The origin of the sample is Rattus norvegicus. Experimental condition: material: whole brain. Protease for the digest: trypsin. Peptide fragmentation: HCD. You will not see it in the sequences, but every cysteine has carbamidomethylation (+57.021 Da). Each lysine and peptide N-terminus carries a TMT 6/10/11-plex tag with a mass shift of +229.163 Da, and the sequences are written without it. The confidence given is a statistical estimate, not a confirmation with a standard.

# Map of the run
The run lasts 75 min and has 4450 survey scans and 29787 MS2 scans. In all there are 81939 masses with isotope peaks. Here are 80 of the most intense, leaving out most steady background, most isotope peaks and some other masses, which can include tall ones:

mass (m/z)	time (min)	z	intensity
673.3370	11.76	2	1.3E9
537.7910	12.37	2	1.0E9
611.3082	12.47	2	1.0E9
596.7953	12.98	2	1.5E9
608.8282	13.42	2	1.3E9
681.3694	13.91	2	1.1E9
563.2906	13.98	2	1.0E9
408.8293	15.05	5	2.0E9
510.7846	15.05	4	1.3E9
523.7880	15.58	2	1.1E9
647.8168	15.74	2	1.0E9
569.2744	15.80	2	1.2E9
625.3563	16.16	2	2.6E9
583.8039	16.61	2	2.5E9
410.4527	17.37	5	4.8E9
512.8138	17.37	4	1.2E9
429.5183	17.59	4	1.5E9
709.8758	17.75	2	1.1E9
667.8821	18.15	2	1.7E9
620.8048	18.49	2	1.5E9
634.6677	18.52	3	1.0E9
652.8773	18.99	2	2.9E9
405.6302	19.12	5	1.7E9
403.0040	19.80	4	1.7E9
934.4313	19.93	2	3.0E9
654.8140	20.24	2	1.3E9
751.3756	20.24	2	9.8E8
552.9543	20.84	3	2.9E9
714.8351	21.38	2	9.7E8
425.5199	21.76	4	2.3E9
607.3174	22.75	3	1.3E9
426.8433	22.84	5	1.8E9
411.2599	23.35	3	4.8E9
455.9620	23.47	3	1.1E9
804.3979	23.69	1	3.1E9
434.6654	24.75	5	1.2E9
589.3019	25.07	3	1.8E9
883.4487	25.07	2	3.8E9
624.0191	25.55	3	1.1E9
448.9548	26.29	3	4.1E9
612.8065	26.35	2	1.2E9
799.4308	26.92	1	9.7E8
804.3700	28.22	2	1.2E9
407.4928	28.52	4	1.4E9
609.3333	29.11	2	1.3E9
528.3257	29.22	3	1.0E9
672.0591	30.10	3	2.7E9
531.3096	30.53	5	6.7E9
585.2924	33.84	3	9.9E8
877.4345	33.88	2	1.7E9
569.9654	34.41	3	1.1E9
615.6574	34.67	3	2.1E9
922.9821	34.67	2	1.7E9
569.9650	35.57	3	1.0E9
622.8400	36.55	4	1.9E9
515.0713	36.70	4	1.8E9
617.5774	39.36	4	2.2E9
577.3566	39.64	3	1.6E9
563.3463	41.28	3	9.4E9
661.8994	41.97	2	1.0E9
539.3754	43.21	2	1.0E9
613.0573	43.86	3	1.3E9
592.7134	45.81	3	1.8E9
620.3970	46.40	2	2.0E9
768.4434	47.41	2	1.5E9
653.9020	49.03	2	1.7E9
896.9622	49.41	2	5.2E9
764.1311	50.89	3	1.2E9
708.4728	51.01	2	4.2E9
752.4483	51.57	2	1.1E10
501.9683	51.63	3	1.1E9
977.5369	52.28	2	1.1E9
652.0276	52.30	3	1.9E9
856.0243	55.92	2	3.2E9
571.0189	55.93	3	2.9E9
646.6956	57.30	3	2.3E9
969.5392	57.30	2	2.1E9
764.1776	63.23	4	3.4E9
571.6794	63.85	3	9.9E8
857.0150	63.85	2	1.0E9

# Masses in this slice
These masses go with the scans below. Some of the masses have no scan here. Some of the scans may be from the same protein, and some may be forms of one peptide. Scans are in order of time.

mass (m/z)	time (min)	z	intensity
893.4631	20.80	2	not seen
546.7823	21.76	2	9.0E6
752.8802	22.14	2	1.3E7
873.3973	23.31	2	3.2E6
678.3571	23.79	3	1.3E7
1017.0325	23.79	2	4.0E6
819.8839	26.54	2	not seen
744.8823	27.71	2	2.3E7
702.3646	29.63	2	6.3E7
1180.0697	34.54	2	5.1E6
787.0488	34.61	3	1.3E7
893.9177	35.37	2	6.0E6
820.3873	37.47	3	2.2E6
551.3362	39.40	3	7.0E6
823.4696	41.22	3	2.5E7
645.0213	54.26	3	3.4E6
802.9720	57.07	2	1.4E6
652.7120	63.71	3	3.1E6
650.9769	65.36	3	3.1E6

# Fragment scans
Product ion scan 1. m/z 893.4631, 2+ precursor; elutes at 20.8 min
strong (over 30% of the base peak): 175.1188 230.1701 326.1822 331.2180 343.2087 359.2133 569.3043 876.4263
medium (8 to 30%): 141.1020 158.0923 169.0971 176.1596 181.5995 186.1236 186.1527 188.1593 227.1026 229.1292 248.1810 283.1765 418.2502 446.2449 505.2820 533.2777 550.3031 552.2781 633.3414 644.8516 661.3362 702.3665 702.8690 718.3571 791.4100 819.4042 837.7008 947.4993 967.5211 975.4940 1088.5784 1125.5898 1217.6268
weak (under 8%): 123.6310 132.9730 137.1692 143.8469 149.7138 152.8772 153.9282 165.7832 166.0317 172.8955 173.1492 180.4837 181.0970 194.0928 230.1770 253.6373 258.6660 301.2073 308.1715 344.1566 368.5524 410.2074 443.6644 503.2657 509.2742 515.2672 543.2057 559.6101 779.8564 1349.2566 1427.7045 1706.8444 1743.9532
Best hit: ESSQGTGVLEPEPAR
Conf.: 99%
From: RBR-type E3 ubiquitin transferase (Rnf31, E9PU29)
Identified fragments:
  569.3043 y5
  230.1701 intact tag
  343.2087 y3
  326.1822 y3-NH3
  175.1188 y1
  876.4263 b7
  359.2133 b1
  331.2180 a1
  975.4940 b8
  227.1026 internal EP
  446.2449 b2
  533.2777 b3
  141.1020 internal PA-CO
  633.3414 a4
  229.1292 y2-NH3
  947.4993 a8
  505.2820 a3
  661.3362 b4
  169.0971 internal PA
  158.0923 y1-NH3
  791.4100 a6
  1125.5898 y11
  718.3571 b5
  418.2502 a2
  1088.5784 b9
  552.2781 y5-NH3
  819.4042 b6
  967.5211 y9
  1217.6268 b10
  1427.7045 y14
  515.2672 b3-H2O
  344.1566 internal QGTG

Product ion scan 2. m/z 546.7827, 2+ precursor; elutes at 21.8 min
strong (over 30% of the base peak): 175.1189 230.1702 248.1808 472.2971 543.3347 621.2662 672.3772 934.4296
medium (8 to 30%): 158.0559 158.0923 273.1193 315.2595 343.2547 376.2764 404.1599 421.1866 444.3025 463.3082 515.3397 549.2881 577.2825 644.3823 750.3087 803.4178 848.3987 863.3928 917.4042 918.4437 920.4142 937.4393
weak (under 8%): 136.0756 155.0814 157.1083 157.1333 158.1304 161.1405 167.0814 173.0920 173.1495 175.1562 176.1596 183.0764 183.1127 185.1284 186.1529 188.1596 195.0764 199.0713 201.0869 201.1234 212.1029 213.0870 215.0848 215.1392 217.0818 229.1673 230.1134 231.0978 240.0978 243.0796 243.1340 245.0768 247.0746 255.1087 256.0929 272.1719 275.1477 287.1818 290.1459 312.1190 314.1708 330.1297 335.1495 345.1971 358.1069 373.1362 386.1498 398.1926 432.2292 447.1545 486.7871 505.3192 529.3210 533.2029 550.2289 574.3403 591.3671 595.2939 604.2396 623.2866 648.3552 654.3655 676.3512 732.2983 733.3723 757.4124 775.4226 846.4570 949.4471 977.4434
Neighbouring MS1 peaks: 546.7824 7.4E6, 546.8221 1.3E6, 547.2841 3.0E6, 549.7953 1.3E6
Best hit: LEAEMDR
Conf.: 99%
From: 1-phosphatidylinositol 4,5-bisphosphate phosphodiesterase beta-4 (Plcb4, Q9QW07)
Identified fragments:
  175.1189 y1
  230.1702 intact tag
  672.3772 b4
  472.2971 b2
  543.3347 b3
  621.2662 y5
  421.1866 y3
  644.3823 a4
  343.2547 b1
  273.1193 y2-NH3
  158.0923 y1-NH3
  315.2595 a1
  750.3087 y6
  918.4437 b6
  404.1599 y3-NH3
  444.3025 a2
  803.4178 b5
  515.3397 a3
  330.1297 internal EAE
  201.0869 internal EA
  290.1459 y2
  312.1190 internal EAE-H2O
  247.0746 internal MD
  173.0920 internal EA-CO
  183.0764 internal EA-H2O
  732.2983 y6-H2O
  550.2289 y4
  604.2396 y5-NH3
  157.1083 y1-H2O
  775.4226 a5
  533.2029 y4-NH3
  447.1545 internal AEMD
  654.3655 b4-H2O

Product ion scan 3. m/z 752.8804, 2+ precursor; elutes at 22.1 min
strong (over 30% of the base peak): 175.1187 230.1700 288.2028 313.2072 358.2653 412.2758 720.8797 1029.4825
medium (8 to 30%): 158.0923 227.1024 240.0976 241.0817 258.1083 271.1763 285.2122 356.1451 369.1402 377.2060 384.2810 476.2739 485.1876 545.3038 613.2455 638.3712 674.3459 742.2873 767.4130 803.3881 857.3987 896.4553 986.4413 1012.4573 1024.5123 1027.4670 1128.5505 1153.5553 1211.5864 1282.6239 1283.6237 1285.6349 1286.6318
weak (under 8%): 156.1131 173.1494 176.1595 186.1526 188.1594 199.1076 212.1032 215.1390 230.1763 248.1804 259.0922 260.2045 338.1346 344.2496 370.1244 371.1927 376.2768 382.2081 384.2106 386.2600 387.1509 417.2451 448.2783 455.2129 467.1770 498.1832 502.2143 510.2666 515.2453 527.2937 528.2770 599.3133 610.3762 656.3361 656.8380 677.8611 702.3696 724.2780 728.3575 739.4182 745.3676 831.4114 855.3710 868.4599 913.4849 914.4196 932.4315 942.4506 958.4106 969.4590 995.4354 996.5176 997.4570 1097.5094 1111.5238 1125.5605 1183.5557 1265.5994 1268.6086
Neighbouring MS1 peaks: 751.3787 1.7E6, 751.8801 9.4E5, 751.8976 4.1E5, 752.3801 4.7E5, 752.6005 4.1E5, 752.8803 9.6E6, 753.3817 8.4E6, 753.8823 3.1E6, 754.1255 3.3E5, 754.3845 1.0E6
Best hit: M(+15.99)VPEEEQELR
Conf.: 99%
From: Retinaldehyde-binding protein 1 (Rlbp1, A6JC48)
Identified fragments:
  720.8797 precursor-CH4SO++
  1029.4825 y8
  230.1700 intact tag
  288.2028 y2
  412.2758 b2-CH4SO
  175.1187 y1
  1128.5505 y9
  377.2060 b1
  545.3038 y4
  674.3459 y5
  638.3712 b4-CH4SO
  767.4130 b5-CH4SO
  803.3881 y6
  896.4553 b6-CH4SO
  356.1451 internal PEE
  476.2739 b2
  485.1876 internal PEEE
  1024.5123 b7-CH4SO
  1153.5553 b8-CH4SO
  158.0923 y1-NH3
  271.1763 y2-NH3
  613.2455 internal PEEEQ
  1012.4573 y8-NH3
  742.2873 internal PEEEQE
  369.1402 internal EEQ-H2O
  932.4315 y7
  1111.5238 y9-NH3
  387.1509 internal EEQ
  914.4196 y7-H2O
  448.2783 a2
  831.4114 b5
  528.2770 y4-NH3
  417.2451 y3
  702.3696 b4
  371.1927 internal QEL
  656.3361 y5-H2O
  527.2937 y4-H2O
  515.2453 y8++
  942.4506 b6-H2O
  338.1346 internal PEE-H2O
  455.2129 internal VPEE

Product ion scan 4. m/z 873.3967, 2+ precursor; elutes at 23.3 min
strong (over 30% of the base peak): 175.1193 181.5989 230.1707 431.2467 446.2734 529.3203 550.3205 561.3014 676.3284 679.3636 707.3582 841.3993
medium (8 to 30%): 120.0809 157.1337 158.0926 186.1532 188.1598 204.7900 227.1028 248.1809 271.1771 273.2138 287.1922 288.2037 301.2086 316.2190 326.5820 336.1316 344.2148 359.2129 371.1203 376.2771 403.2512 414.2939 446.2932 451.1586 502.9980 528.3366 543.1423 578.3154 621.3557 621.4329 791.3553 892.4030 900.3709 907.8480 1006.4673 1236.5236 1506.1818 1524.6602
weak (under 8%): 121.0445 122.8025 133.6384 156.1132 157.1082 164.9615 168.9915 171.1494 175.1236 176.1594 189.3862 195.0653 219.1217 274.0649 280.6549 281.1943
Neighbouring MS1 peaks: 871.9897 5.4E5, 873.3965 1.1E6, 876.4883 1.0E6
Best hit: GGSFEM(+15.99)TDDDSAIR
Conf.: 99%
From: ATP-dependent RNA helicase DHX30 (Dhx30, Q5BJS0)
Identified fragments:
  446.2734 y4
  230.1707 intact tag
  175.1193 y1
  550.3205 a4
  707.3582 b5
  841.3993 precursor-CH4SO++
  561.3014 y5
  679.3636 a5
  676.3284 y6
  431.2467 b3
  578.3154 b4
  288.2037 y2
  271.1771 y2-NH3
  1006.4673 b8-CH4SO
  403.2512 a3
  1236.5236 b10-CH4SO
  791.3553 y7
  892.4030 y8
  287.1922 b1
  158.0926 y1-NH3
  344.2148 b2
  316.2190 a2
  120.0809 imm F
  157.1082 y1-H2O

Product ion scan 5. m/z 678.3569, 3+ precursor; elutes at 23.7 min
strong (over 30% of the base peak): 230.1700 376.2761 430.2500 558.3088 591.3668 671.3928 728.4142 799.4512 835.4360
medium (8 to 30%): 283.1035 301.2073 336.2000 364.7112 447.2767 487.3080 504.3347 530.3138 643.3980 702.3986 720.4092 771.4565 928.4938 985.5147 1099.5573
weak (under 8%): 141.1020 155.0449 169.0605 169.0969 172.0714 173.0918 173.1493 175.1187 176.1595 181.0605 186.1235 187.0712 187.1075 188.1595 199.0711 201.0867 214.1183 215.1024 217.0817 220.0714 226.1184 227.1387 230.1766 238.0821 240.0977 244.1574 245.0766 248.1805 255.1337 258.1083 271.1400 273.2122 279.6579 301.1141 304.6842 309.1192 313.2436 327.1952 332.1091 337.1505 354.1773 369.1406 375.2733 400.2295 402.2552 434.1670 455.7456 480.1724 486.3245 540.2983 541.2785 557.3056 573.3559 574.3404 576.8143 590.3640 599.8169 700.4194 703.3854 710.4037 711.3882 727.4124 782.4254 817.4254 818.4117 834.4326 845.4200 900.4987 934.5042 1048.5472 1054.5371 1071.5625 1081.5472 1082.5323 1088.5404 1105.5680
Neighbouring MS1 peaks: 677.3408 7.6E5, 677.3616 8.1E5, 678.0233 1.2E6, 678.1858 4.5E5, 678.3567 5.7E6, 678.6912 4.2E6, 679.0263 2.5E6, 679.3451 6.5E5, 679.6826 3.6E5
Best hit: AEQLGAEGNVDESQK
Conf.: 99%
From: LUC7-like (Luc7l1, G3V9R0)
Identified fragments:
  558.3088 b3
  728.4142 b5
  376.2761 y1
  835.4360 y5
  799.4512 b6
  591.3668 y3
  671.3928 b4
  230.1700 intact tag
  430.2500 b2
  720.4092 y4
  504.3347 y2
  1099.5573 b9
  928.4938 b7
  985.5147 b8
  771.4565 a6
  487.3080 y2-NH3
  643.3980 a4
  530.3138 a3
  702.3986 y4-H2O
  301.2073 b1
  283.1035 internal EGN-H2O
  934.5042 y6
  402.2552 a2
  900.4987 a7
  201.0867 internal AE
  258.1083 internal EQ
  172.0714 internal GN
  169.0605 internal EG-H2O
  273.2122 a1
  245.0766 internal DE
  1071.5625 a9
  817.4254 y5-H2O
  217.0817 internal ES
  540.2983 b3-H2O
  186.1235 internal NV-CO
  711.3882 b5-NH3
  818.4117 y5-NH3
  301.1141 internal EGN
  1105.5680 y8
  271.1400 internal GNV
  1081.5472 b9-H2O
  215.1024 internal VD
  573.3559 y3-H2O
  244.1574 y2-NH3++
  1082.5323 b9-NH3
  574.3404 y3-NH3
  173.0918 internal AE-CO
  214.1183 internal NV
  486.3245 y2-H2O
  541.2785 b3-NH3
  782.4254 b6-NH3
  700.4194 a5
  703.3854 y4-NH3
  199.0711 internal ES-H2O
  1048.5472 y7
  710.4037 b5-H2O
  187.1075 internal VD-CO
  332.1091 internal DES
  187.0712 internal EG
  1088.5404 y8-NH3
  240.0977 internal EQ-H2O

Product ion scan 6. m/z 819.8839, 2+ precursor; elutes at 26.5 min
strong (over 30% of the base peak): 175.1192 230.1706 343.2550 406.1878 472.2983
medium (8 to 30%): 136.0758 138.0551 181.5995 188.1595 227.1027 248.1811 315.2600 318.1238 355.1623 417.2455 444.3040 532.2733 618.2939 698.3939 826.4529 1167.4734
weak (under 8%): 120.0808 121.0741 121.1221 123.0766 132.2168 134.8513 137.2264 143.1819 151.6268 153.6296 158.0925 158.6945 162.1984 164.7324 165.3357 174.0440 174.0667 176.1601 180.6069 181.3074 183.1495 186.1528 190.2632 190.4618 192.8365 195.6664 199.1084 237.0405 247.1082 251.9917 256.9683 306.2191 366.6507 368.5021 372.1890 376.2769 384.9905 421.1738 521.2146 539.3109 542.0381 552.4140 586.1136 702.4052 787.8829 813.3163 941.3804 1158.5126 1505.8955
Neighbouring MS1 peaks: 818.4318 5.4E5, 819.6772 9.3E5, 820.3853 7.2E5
Best hit: LEPEQYEDACR
Conf.: 99%
From: Phospholipid-transporting ATPase (Atp11a, D4A7K5)
Identified fragments:
  230.1706 intact tag
  406.1878 y3
  175.1192 y1
  472.2983 b2
  343.2550 b1
  1167.4734 y9
  315.2600 a1
  136.0758 imm Y
  444.3040 a2
  826.4529 b5
  318.1238 y2-NH3
  698.3939 b4
  355.1623 internal PEQ
  941.3804 y7
  813.3163 y6
  521.2146 y4
  158.0925 y1-NH3
  421.1738 internal EQY

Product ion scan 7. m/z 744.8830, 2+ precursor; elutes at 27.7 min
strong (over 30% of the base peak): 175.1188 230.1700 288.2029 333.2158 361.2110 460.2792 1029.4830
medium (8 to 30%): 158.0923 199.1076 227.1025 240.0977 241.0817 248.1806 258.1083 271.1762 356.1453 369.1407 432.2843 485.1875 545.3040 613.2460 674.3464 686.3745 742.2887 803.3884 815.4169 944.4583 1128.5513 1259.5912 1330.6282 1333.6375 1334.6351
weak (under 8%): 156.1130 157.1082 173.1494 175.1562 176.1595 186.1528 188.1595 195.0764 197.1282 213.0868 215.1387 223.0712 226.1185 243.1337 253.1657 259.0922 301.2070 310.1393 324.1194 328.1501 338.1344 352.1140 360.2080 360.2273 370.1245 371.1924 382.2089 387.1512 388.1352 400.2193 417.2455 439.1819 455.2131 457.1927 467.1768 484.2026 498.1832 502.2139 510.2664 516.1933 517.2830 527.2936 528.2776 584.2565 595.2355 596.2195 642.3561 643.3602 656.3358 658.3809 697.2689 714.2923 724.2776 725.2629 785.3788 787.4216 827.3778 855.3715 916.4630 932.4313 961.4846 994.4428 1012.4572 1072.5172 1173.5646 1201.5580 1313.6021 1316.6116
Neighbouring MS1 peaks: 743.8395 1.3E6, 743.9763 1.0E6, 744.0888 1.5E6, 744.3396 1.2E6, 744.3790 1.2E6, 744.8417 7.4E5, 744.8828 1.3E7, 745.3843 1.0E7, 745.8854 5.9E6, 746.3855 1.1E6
Relative to scan 3, the neutral mass is about 15.99 Da lighter. Shared peaks include that scan's y2, y3, y4, y5, y6, y7, y8 and y9. Shifted by that mass: scan 3's b1 to 361.2110, b2 to 460.2792, b4 to 686.3745, b5 to 815.4169.
Best hit: MVPEEEQELR
Conf.: 99%
From: Retinaldehyde-binding protein 1 (Rlbp1, A6JC48)
Identified fragments:
  361.2110 b1
  230.1700 intact tag
  460.2792 b2
  1029.4830 y8
  333.2158 a1
  175.1188 y1
  288.2029 y2
  356.1453 internal PEE
  432.2843 a2
  485.1875 internal PEEE
  686.3745 b4
  545.3040 y4
  815.4169 b5
  944.4583 b6
  227.1025 internal PE
  1128.5513 y9
  674.3464 y5
  803.3884 y6
  158.0923 y1-NH3
  241.0817 internal EE-H2O
  271.1762 y2-NH3
  240.0977 internal EQ-H2O
  258.1083 internal EQ
  742.2887 internal PEEEQE
  369.1407 internal EEQ-H2O
  613.2460 internal PEEEQ
  199.1076 internal PE-CO
  1012.4572 y8-NH3
  259.0922 internal EE
  387.1512 internal EEQ
  1072.5172 b7
  787.4216 a5
  916.4630 a6
  1201.5580 b8
  932.4313 y7
  528.2776 y4-NH3
  658.3809 a4
  370.1245 internal EEE-H2O
  417.2455 y3
  338.1344 internal PEE-H2O
  215.1387 internal EL-CO
  1173.5646 a8
  527.2936 y4-H2O
  400.2193 y3-NH3
  371.1924 internal QEL
  388.1352 internal EEE
  656.3358 y5-H2O
  455.2131 internal VPEE
  785.3788 y6-H2O
  516.1933 internal EEEQ
  243.1337 internal EL
  197.1282 internal VP
  157.1082 y1-H2O

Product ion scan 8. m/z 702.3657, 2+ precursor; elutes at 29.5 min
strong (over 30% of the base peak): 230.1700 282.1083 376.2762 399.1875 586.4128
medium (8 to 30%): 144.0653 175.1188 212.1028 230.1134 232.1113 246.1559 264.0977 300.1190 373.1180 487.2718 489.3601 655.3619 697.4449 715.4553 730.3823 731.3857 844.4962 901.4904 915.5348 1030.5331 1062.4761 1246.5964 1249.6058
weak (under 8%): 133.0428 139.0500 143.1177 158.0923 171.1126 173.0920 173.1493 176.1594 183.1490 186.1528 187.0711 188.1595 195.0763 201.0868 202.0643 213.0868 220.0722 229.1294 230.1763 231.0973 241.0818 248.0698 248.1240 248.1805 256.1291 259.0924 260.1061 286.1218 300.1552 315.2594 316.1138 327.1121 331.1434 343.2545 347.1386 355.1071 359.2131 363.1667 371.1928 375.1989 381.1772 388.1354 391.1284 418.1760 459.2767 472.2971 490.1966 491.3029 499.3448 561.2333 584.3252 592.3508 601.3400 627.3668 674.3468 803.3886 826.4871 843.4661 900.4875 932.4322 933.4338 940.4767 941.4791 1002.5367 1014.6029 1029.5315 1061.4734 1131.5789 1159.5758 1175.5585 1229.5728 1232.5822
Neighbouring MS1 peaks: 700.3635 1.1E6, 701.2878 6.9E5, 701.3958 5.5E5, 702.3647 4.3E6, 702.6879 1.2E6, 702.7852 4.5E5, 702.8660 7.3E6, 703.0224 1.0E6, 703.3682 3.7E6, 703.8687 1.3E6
Best hit: IEEELGEEAR
Conf.: 90%
From: Gamma-enolase (Eno2, P07323)
Identified fragments:
  230.1700 intact tag
  246.1559 y2
  175.1188 y1
  730.3823 b4
  158.0923 y1-NH3
  601.3400 b3
  315.2594 a1
  343.2545 b1
  472.2971 b2
  674.3468 y6
  900.4875 b6
  375.1989 y3
  229.1294 y2-NH3
  1029.5315 b7
  803.3886 y7
  1061.4734 y9
  932.4322 y8
  843.4661 b5

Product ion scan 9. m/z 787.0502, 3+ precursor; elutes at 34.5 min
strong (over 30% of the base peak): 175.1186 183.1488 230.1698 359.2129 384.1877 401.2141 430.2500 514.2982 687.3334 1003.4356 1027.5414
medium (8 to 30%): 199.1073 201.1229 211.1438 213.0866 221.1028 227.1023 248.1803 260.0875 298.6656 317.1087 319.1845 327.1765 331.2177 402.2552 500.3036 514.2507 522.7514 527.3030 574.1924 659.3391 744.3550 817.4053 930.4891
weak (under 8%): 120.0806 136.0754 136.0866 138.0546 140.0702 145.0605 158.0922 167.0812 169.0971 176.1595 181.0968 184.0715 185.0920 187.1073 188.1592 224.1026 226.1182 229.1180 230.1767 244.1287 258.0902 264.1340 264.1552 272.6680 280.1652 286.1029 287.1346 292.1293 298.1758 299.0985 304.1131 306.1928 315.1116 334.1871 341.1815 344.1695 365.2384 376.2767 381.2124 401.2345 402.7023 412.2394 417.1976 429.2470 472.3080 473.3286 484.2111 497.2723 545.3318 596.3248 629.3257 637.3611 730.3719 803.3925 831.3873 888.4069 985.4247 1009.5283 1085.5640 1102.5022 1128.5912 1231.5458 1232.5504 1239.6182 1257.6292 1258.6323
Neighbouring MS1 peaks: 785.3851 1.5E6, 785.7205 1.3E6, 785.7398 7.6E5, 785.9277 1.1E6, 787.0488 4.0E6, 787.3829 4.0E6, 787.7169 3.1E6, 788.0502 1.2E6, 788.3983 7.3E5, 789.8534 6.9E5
Best hit: EAPCGSGDVETPLSTDIPER
Conf.: 99%
From: CRACD like (Cracdl, A0A8I6AQQ3)
Identified fragments:
  430.2500 b2
  514.2982 y4
  1003.4356 b8
  359.2129 b1
  401.2141 y3
  175.1186 y1
  384.1877 y3-NH3
  230.1698 intact tag
  1027.5414 y9
  183.1488 internal PL-CO
  687.3334 b4
  744.3550 b5
  402.2552 a2
  817.4053 y7
  574.1924 internal PCGSGD
  659.3391 a4
  227.1023 internal PE
  514.2507 internal PLSTD
  331.2177 a1
  211.1438 internal PL
  527.3030 b3
  199.1073 internal TP
  260.0875 internal SGD
  930.4891 y8
  317.1087 internal GSGD
  201.1229 internal LS
  730.3719 y6
  831.3873 b6
  298.1758 internal PLS
  803.3925 a6
  1128.5912 y10
  304.1131 internal STD
  229.1180 internal VE
  258.0902 internal PC
  497.2723 y4-NH3
  145.0605 internal GS
  181.0968 internal TP-H2O
  280.1652 internal PLS-H2O
  629.3257 y5
  417.1976 internal LSTD
  286.1029 internal STD-H2O
  287.1346 y2-NH3
  888.4069 b7
  1102.5022 b9
  1258.6323 y11 isotope
  1009.5283 y9-H2O
  158.0922 y1-NH3
  1257.6292 y11
  985.4247 b8-H2O
  315.1116 internal PCG
  412.2394 b2-H2O
  1239.6182 y11-H2O
  1231.5458 b10
  169.0971 internal AP

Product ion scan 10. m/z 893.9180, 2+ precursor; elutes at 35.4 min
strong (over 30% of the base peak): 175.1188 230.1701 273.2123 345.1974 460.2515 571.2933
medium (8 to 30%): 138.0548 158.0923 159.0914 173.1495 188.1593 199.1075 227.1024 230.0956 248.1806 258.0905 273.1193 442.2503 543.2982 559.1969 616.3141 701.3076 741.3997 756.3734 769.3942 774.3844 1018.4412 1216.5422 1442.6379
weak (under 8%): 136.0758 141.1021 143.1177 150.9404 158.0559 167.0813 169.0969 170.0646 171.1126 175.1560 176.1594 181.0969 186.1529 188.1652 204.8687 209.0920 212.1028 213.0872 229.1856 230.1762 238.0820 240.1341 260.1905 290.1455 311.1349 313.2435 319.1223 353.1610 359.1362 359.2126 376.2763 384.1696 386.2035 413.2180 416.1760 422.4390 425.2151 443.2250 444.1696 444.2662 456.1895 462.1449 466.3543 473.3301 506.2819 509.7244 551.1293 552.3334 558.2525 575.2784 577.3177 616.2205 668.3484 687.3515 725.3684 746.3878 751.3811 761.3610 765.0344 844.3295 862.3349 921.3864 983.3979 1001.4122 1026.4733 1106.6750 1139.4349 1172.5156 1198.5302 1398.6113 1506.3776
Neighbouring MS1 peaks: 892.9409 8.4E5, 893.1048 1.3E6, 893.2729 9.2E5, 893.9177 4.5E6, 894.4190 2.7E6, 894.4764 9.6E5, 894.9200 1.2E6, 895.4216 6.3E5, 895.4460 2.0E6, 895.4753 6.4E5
Best hit: DPEPTPCWDGLDR
Conf.: 99%
From: RBR-type E3 ubiquitin transferase (Rnf31, E9PU29)
Identified fragments:
  460.2515 y4
  345.1974 b1
  230.1701 intact tag
  175.1188 y1
  571.2933 b3
  258.0905 internal PC
  543.2982 a3
  1442.6379 y12
  1216.5422 y10
  559.1969 internal PCWD
  199.1075 internal PT
  273.1193 y2-NH3
  1018.4412 y8
  158.0923 y1-NH3
  230.0956 internal PC-CO
  227.1024 internal PE
  442.2503 b2
  769.3942 b5
  741.3997 a5
  159.0914 imm W
  443.2250 y4-NH3
  444.1696 internal PCW
  171.1126 internal GL
  143.1177 internal GL-CO
  462.1449 internal CWD
  751.3811 b5-H2O
  575.2784 y5
  181.0969 internal PT-H2O
  921.3864 y7
  509.7244 y8++
  616.2205 internal PCWDG
  761.3610 y6
  209.0920 internal PE-H2O
  359.1362 internal TPC
  456.1895 internal PTPC
  1026.4733 b7
  1001.4122 y8-NH3
  1198.5302 y10-H2O
  558.2525 y5-NH3
  668.3484 b4
  290.1455 y2
  386.2035 y3-NH3

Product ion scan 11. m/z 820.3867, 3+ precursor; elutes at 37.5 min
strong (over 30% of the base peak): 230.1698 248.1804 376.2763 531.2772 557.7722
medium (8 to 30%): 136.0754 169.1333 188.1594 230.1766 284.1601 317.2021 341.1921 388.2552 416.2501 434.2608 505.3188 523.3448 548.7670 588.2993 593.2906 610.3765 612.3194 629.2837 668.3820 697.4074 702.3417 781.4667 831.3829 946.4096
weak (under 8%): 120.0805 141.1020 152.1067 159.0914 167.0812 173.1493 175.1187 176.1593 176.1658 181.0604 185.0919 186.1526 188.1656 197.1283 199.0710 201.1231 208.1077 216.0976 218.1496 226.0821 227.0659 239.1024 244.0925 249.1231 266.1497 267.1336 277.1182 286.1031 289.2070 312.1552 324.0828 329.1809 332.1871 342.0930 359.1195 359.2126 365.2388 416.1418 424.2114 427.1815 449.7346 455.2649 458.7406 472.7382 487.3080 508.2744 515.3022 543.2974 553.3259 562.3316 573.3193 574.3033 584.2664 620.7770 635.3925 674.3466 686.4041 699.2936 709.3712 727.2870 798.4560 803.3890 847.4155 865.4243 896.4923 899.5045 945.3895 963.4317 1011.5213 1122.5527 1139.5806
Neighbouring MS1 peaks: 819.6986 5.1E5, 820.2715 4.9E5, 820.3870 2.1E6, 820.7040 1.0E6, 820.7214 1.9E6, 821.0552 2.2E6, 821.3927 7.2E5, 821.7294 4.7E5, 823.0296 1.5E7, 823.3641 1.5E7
Best hit: WNGNEDM(+15.99)IDQDDLYEK
Conf.: 99%
From: Prenylcysteine oxidase 1 (Pcyox1, Q99ML5)
Identified fragments:
  230.1698 intact tag
  376.2763 y1
  505.3188 y2
  668.3820 y3
  416.2501 b1
  781.4667 y4
  136.0754 imm Y
  388.2552 a1
  896.4923 y5
  1011.5213 y6
  487.3080 y2-H2O
  1122.5527 y7-NH3
  159.0914 imm W
  1139.5806 y7

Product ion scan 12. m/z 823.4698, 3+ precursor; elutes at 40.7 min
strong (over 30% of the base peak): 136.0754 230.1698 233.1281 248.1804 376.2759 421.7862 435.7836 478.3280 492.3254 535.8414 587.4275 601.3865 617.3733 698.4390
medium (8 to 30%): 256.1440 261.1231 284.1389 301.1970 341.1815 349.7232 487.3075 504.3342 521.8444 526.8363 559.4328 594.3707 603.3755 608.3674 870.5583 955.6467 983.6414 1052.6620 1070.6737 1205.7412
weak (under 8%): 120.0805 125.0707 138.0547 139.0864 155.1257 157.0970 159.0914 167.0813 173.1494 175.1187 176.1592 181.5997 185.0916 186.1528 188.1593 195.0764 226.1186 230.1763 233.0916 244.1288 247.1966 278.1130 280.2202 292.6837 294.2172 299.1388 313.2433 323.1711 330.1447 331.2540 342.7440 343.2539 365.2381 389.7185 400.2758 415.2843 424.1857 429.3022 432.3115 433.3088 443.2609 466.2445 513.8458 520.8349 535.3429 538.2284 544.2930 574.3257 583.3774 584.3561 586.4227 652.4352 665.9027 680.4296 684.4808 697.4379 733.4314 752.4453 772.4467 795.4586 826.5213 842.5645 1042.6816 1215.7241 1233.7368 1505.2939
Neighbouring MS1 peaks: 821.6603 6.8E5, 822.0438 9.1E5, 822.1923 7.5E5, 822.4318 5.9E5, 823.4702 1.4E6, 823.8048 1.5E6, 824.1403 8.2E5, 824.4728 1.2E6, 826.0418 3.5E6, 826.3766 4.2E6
Best hit: KPWLSYPYYNPPQK
Conf.: 99%
From: Prenylcysteine oxidase 1 (Pcyox1, Q99ML5)
Identified fragments:
  230.1698 intact tag
  601.3865 y3
  535.8414 b5++
  698.4390 y4
  587.4275 b1
  376.2759 y1
  492.3254 b4++
  435.7836 b3++
  233.1281 internal YP-CO
  617.3733 b6++
  136.0754 imm Y
  301.1970 y3++
  504.3342 y2
  559.4328 a1
  526.8363 b5-H2O++
  261.1231 internal YP
  349.7232 y4++
  487.3075 y2-NH3
  1070.6737 b5
  284.1389 internal PW
  983.6414 b4
  608.3674 b6-H2O++
  870.5583 b3
  256.1440 internal PW-CO
  1205.7412 a6
  955.6467 a4
  1052.6620 b5-H2O
  294.2172 b1++
  842.5645 a3
  424.1857 internal YPY
  292.6837 y3-NH3++
  323.1711 internal PPQ
  684.4808 b2
  226.1186 internal PQ
  1233.7368 b6
  278.1130 internal YN
  680.4296 y4-H2O
  342.7440 b2++
  1215.7241 b6-H2O
  1042.6816 a5
  159.0914 imm W
  665.9027 b7++
  583.3774 y3-H2O
  584.3561 y3-NH3
  795.4586 y5-NH3
  538.2284 internal PYYN

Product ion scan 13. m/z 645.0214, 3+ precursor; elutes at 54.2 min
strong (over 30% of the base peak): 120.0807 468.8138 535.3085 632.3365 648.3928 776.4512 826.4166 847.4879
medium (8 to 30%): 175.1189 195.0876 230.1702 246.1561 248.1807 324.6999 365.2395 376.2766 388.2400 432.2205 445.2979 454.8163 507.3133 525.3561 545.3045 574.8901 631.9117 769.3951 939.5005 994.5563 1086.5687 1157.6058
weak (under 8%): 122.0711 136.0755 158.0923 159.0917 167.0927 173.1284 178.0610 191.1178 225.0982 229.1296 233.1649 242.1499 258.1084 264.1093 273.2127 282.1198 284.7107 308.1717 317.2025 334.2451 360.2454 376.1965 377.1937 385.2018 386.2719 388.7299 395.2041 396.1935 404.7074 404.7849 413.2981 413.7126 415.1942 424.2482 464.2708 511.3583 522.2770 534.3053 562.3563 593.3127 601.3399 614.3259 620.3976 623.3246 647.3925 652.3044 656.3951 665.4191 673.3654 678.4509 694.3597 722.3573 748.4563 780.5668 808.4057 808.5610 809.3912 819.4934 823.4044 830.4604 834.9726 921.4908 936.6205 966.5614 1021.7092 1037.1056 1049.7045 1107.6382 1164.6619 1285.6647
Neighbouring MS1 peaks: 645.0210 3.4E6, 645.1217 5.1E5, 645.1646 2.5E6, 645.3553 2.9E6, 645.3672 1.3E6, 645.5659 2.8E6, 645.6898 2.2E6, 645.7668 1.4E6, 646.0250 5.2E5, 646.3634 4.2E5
Best hit: SAFLQAFLGHSLGEAR
Conf.: 99%
From: Mitochondrial Rho GTPase 2 (Rhot2, Q7TSA0)
Identified fragments:
  535.3085 b3
  648.3928 b4
  826.4166 y8
  776.4512 b5
  847.4879 b6
  120.0807 imm F
  632.3365 y6
  230.1702 intact tag
  246.1561 y2
  388.2400 b2
  939.5005 y9
  545.3045 y5
  994.5563 b7
  175.1189 y1
  769.3951 y7
  1086.5687 y10
  507.3133 a3
  195.0876 internal GH
  1157.6058 y11
  432.2205 y4
  620.3976 a4
  385.2018 y7++
  282.1198 internal GHS
  966.5614 a7
  242.1499 internal LQ
  167.0927 internal GH-CO
  376.1965 y7-H2O++
  317.2025 b1
  748.4563 a5
  225.0982 internal HS
  1164.6619 b9
  819.4934 a6
  808.4057 y8-H2O
  413.7126 y8++
  158.0923 y1-NH3
  395.2041 internal LGHS
  1107.6382 b8
  264.1093 internal GHS-H2O
  229.1296 y2-NH3
  830.4604 b6-NH3
  360.2454 a2
  308.1717 internal LGH
  614.3259 y6-H2O
  404.7074 y8-H2O++
  258.1084 internal GEA
  809.3912 y8-NH3
  1285.6647 y12
  415.1942 y4-NH3
  921.4908 y9-H2O

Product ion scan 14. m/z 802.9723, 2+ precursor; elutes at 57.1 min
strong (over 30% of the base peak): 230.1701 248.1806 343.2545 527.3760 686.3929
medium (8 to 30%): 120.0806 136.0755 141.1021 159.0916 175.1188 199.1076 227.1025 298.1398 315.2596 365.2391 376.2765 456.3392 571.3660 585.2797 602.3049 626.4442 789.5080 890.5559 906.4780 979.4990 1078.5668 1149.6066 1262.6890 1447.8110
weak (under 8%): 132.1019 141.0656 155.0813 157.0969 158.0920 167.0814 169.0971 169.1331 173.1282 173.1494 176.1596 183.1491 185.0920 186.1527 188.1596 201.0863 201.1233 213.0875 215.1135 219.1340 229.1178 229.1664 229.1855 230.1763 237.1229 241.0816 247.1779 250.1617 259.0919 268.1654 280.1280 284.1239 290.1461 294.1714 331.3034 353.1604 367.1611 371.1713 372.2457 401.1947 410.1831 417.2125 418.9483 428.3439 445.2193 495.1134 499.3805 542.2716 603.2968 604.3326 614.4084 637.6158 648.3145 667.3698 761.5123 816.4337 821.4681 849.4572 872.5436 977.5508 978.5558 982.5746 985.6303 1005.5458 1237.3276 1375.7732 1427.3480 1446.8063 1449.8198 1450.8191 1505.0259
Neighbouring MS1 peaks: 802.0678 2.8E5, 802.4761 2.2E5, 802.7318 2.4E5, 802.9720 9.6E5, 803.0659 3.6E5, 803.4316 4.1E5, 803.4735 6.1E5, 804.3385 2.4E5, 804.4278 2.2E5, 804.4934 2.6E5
Best hit: LLAVYTLPSWGR
Conf.: 99%
From: RBR-type E3 ubiquitin transferase (Rnf31, E9PU29)
Identified fragments:
  230.1701 intact tag
  343.2545 b1
  527.3760 b3
  315.2596 a1
  626.4442 b4
  456.3392 b2
  136.0755 imm Y
  1262.6890 y11
  159.0916 imm W
  789.5080 b5
  602.3049 y5
  175.1188 y1
  585.2797 y5-NH3
  890.5559 b6
  1149.6066 y10
  979.4990 y8
  1078.5668 y9
  158.0920 y1-NH3
  816.4337 y7
  215.1135 y2-NH3
  401.1947 y3-NH3
  428.3439 a2
  371.1713 internal PSW
  872.5436 b6-H2O
  353.1604 internal PSW-H2O
  761.5123 a5
  499.3805 a3
  985.6303 b7-H2O

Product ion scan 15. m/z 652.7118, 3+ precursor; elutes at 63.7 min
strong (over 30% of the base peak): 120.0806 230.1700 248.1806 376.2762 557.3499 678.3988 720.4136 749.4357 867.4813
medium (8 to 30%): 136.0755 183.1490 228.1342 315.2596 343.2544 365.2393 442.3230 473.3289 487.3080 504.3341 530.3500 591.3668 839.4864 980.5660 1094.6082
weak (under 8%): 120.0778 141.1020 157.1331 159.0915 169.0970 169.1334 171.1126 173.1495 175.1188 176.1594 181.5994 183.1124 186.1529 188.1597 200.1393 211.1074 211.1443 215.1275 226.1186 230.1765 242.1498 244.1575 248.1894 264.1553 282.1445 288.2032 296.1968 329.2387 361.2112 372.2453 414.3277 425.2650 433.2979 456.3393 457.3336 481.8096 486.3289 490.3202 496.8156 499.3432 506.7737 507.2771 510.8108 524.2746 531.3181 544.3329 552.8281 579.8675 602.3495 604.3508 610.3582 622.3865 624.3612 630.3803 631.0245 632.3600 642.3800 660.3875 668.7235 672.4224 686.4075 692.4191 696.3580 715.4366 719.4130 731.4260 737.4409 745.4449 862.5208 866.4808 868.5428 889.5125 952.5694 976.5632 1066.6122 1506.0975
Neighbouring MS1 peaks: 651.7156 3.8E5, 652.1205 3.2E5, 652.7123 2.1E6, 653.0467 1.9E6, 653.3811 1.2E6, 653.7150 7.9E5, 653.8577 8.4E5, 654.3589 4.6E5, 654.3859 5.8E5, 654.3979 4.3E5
Best hit: LVDYFLNLASSQK
Conf.: 99%
From: Alpha-mannosidase (Man2b1, F7FG85)
Identified fragments:
  867.4813 b5
  720.4136 b4
  230.1700 intact tag
  557.3499 b3
  376.2762 y1
  678.3988 y4
  120.0806 imm F
  749.4357 y5
  1094.6082 b7
  980.5660 b6
  591.3668 y3
  504.3341 y2
  343.2544 b1
  839.4864 a5
  228.1342 internal LN
  487.3080 y2-NH3
  136.0755 imm Y
  442.3230 b2
  315.2596 a1
  200.1393 internal LN-CO
  692.4191 a4
  731.4260 y5-H2O
  952.5694 a6
  244.1575 y2-NH3++
  660.3875 y4-H2O
  862.5208 y6
  1066.6122 a7
  414.3277 a2
  976.5632 y7

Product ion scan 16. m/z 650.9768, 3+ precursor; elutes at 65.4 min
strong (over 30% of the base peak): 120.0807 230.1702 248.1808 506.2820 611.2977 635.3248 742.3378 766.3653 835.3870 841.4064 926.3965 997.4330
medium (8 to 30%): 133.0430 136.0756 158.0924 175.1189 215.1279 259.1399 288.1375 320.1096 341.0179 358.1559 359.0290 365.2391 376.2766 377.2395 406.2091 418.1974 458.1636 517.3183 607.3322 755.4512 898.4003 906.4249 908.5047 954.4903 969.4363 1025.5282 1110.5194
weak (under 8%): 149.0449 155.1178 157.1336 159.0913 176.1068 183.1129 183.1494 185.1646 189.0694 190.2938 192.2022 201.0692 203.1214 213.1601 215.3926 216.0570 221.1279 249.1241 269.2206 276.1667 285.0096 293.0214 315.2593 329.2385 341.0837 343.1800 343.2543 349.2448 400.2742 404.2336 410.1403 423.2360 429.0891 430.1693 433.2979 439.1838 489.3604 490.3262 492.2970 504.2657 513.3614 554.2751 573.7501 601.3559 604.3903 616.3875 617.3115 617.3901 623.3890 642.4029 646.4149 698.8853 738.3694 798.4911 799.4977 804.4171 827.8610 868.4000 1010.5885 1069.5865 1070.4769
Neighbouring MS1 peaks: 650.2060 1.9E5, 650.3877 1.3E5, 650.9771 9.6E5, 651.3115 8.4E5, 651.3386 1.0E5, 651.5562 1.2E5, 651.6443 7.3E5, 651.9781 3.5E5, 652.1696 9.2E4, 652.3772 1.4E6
Best hit: FEEMCALVMGMFTR
Conf.: 99%
From: Protein O-GlcNAcase (Oga, Q8VIJ5)
Identified fragments:
  635.3248 b3
  742.3378 y6
  997.4330 b6
  766.3653 b4
  611.2977 y5
  926.3965 b5
  230.1702 intact tag
  841.4064 y7
  120.0807 imm F
  506.2820 b2
  898.4003 a5
  175.1189 y1
  1110.5194 b7
  133.0430 imm C(cam)
  969.4363 a6
  954.4903 y8
  1025.5282 y9
  320.1096 internal MGM
  377.2395 b1
  607.3322 a3
  158.0924 y1-NH3
  288.1375 internal VMG
  259.1399 y2-NH3
  406.2091 y3-NH3
  554.2751 y4
  189.0694 internal MG
  738.3694 a4
  185.1646 internal LV-CO
  423.2360 y3
  349.2448 a1
  276.1667 y2
  221.1279 internal FT-CO
  213.1601 internal LV
  504.2657 y9-H2O++
  617.3115 b3-H2O
  249.1241 internal FT

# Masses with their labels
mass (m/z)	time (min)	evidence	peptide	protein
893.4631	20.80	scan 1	ESSQGTGVLEPEPAR	Rnf31
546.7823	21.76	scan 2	LEAEMDR	Plcb4
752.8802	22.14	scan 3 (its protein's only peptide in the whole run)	M(+15.99)VPEEEQELR	Rlbp1 (rests on one peptide)
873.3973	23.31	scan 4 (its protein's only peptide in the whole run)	GGSFEM(+15.99)TDDDSAIR	Dhx30 (rests on one peptide)
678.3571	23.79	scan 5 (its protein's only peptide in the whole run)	AEQLGAEGNVDESQK	Luc7l1 (rests on one peptide)
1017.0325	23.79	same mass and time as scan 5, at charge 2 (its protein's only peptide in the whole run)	AEQLGAEGNVDESQK	Luc7l1 (rests on one peptide)
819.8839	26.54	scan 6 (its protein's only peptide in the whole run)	LEPEQYEDACR	Atp11a (rests on one peptide)
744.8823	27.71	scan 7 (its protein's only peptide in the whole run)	MVPEEEQELR	Rlbp1 (rests on one peptide)
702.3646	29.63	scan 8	IEEELGEEAR	Eno2
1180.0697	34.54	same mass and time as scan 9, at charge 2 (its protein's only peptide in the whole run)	EAPCGSGDVETPLSTDIPER	Cracdl (rests on one peptide)
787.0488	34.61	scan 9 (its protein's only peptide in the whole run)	EAPCGSGDVETPLSTDIPER	Cracdl (rests on one peptide)
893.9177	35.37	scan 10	DPEPTPCWDGLDR	Rnf31
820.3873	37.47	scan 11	WNGNEDM(+15.99)IDQDDLYEK	Pcyox1
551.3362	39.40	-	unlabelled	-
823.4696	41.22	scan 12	KPWLSYPYYNPPQK	Pcyox1
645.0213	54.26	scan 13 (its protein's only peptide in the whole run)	SAFLQAFLGHSLGEAR	Rhot2 (rests on one peptide)
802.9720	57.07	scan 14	LLAVYTLPSWGR	Rnf31
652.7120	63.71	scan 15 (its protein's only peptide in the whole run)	LVDYFLNLASSQK	Man2b1 (rests on one peptide)
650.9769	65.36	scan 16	FEEMCALVMGMFTR	Oga

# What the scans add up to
- Scans 1, 10 and 14: 3 peptides of RBR-type E3 ubiquitin transferase (Rnf31, E9PU29). These scans cover residues 331-345, 618-630 and 637-648 of its 1062 residues.
- Scans 11 and 12: 2 peptides of Prenylcysteine oxidase 1 (Pcyox1, Q99ML5). These scans cover residues 430-443 and 484-499 of its 504 residues.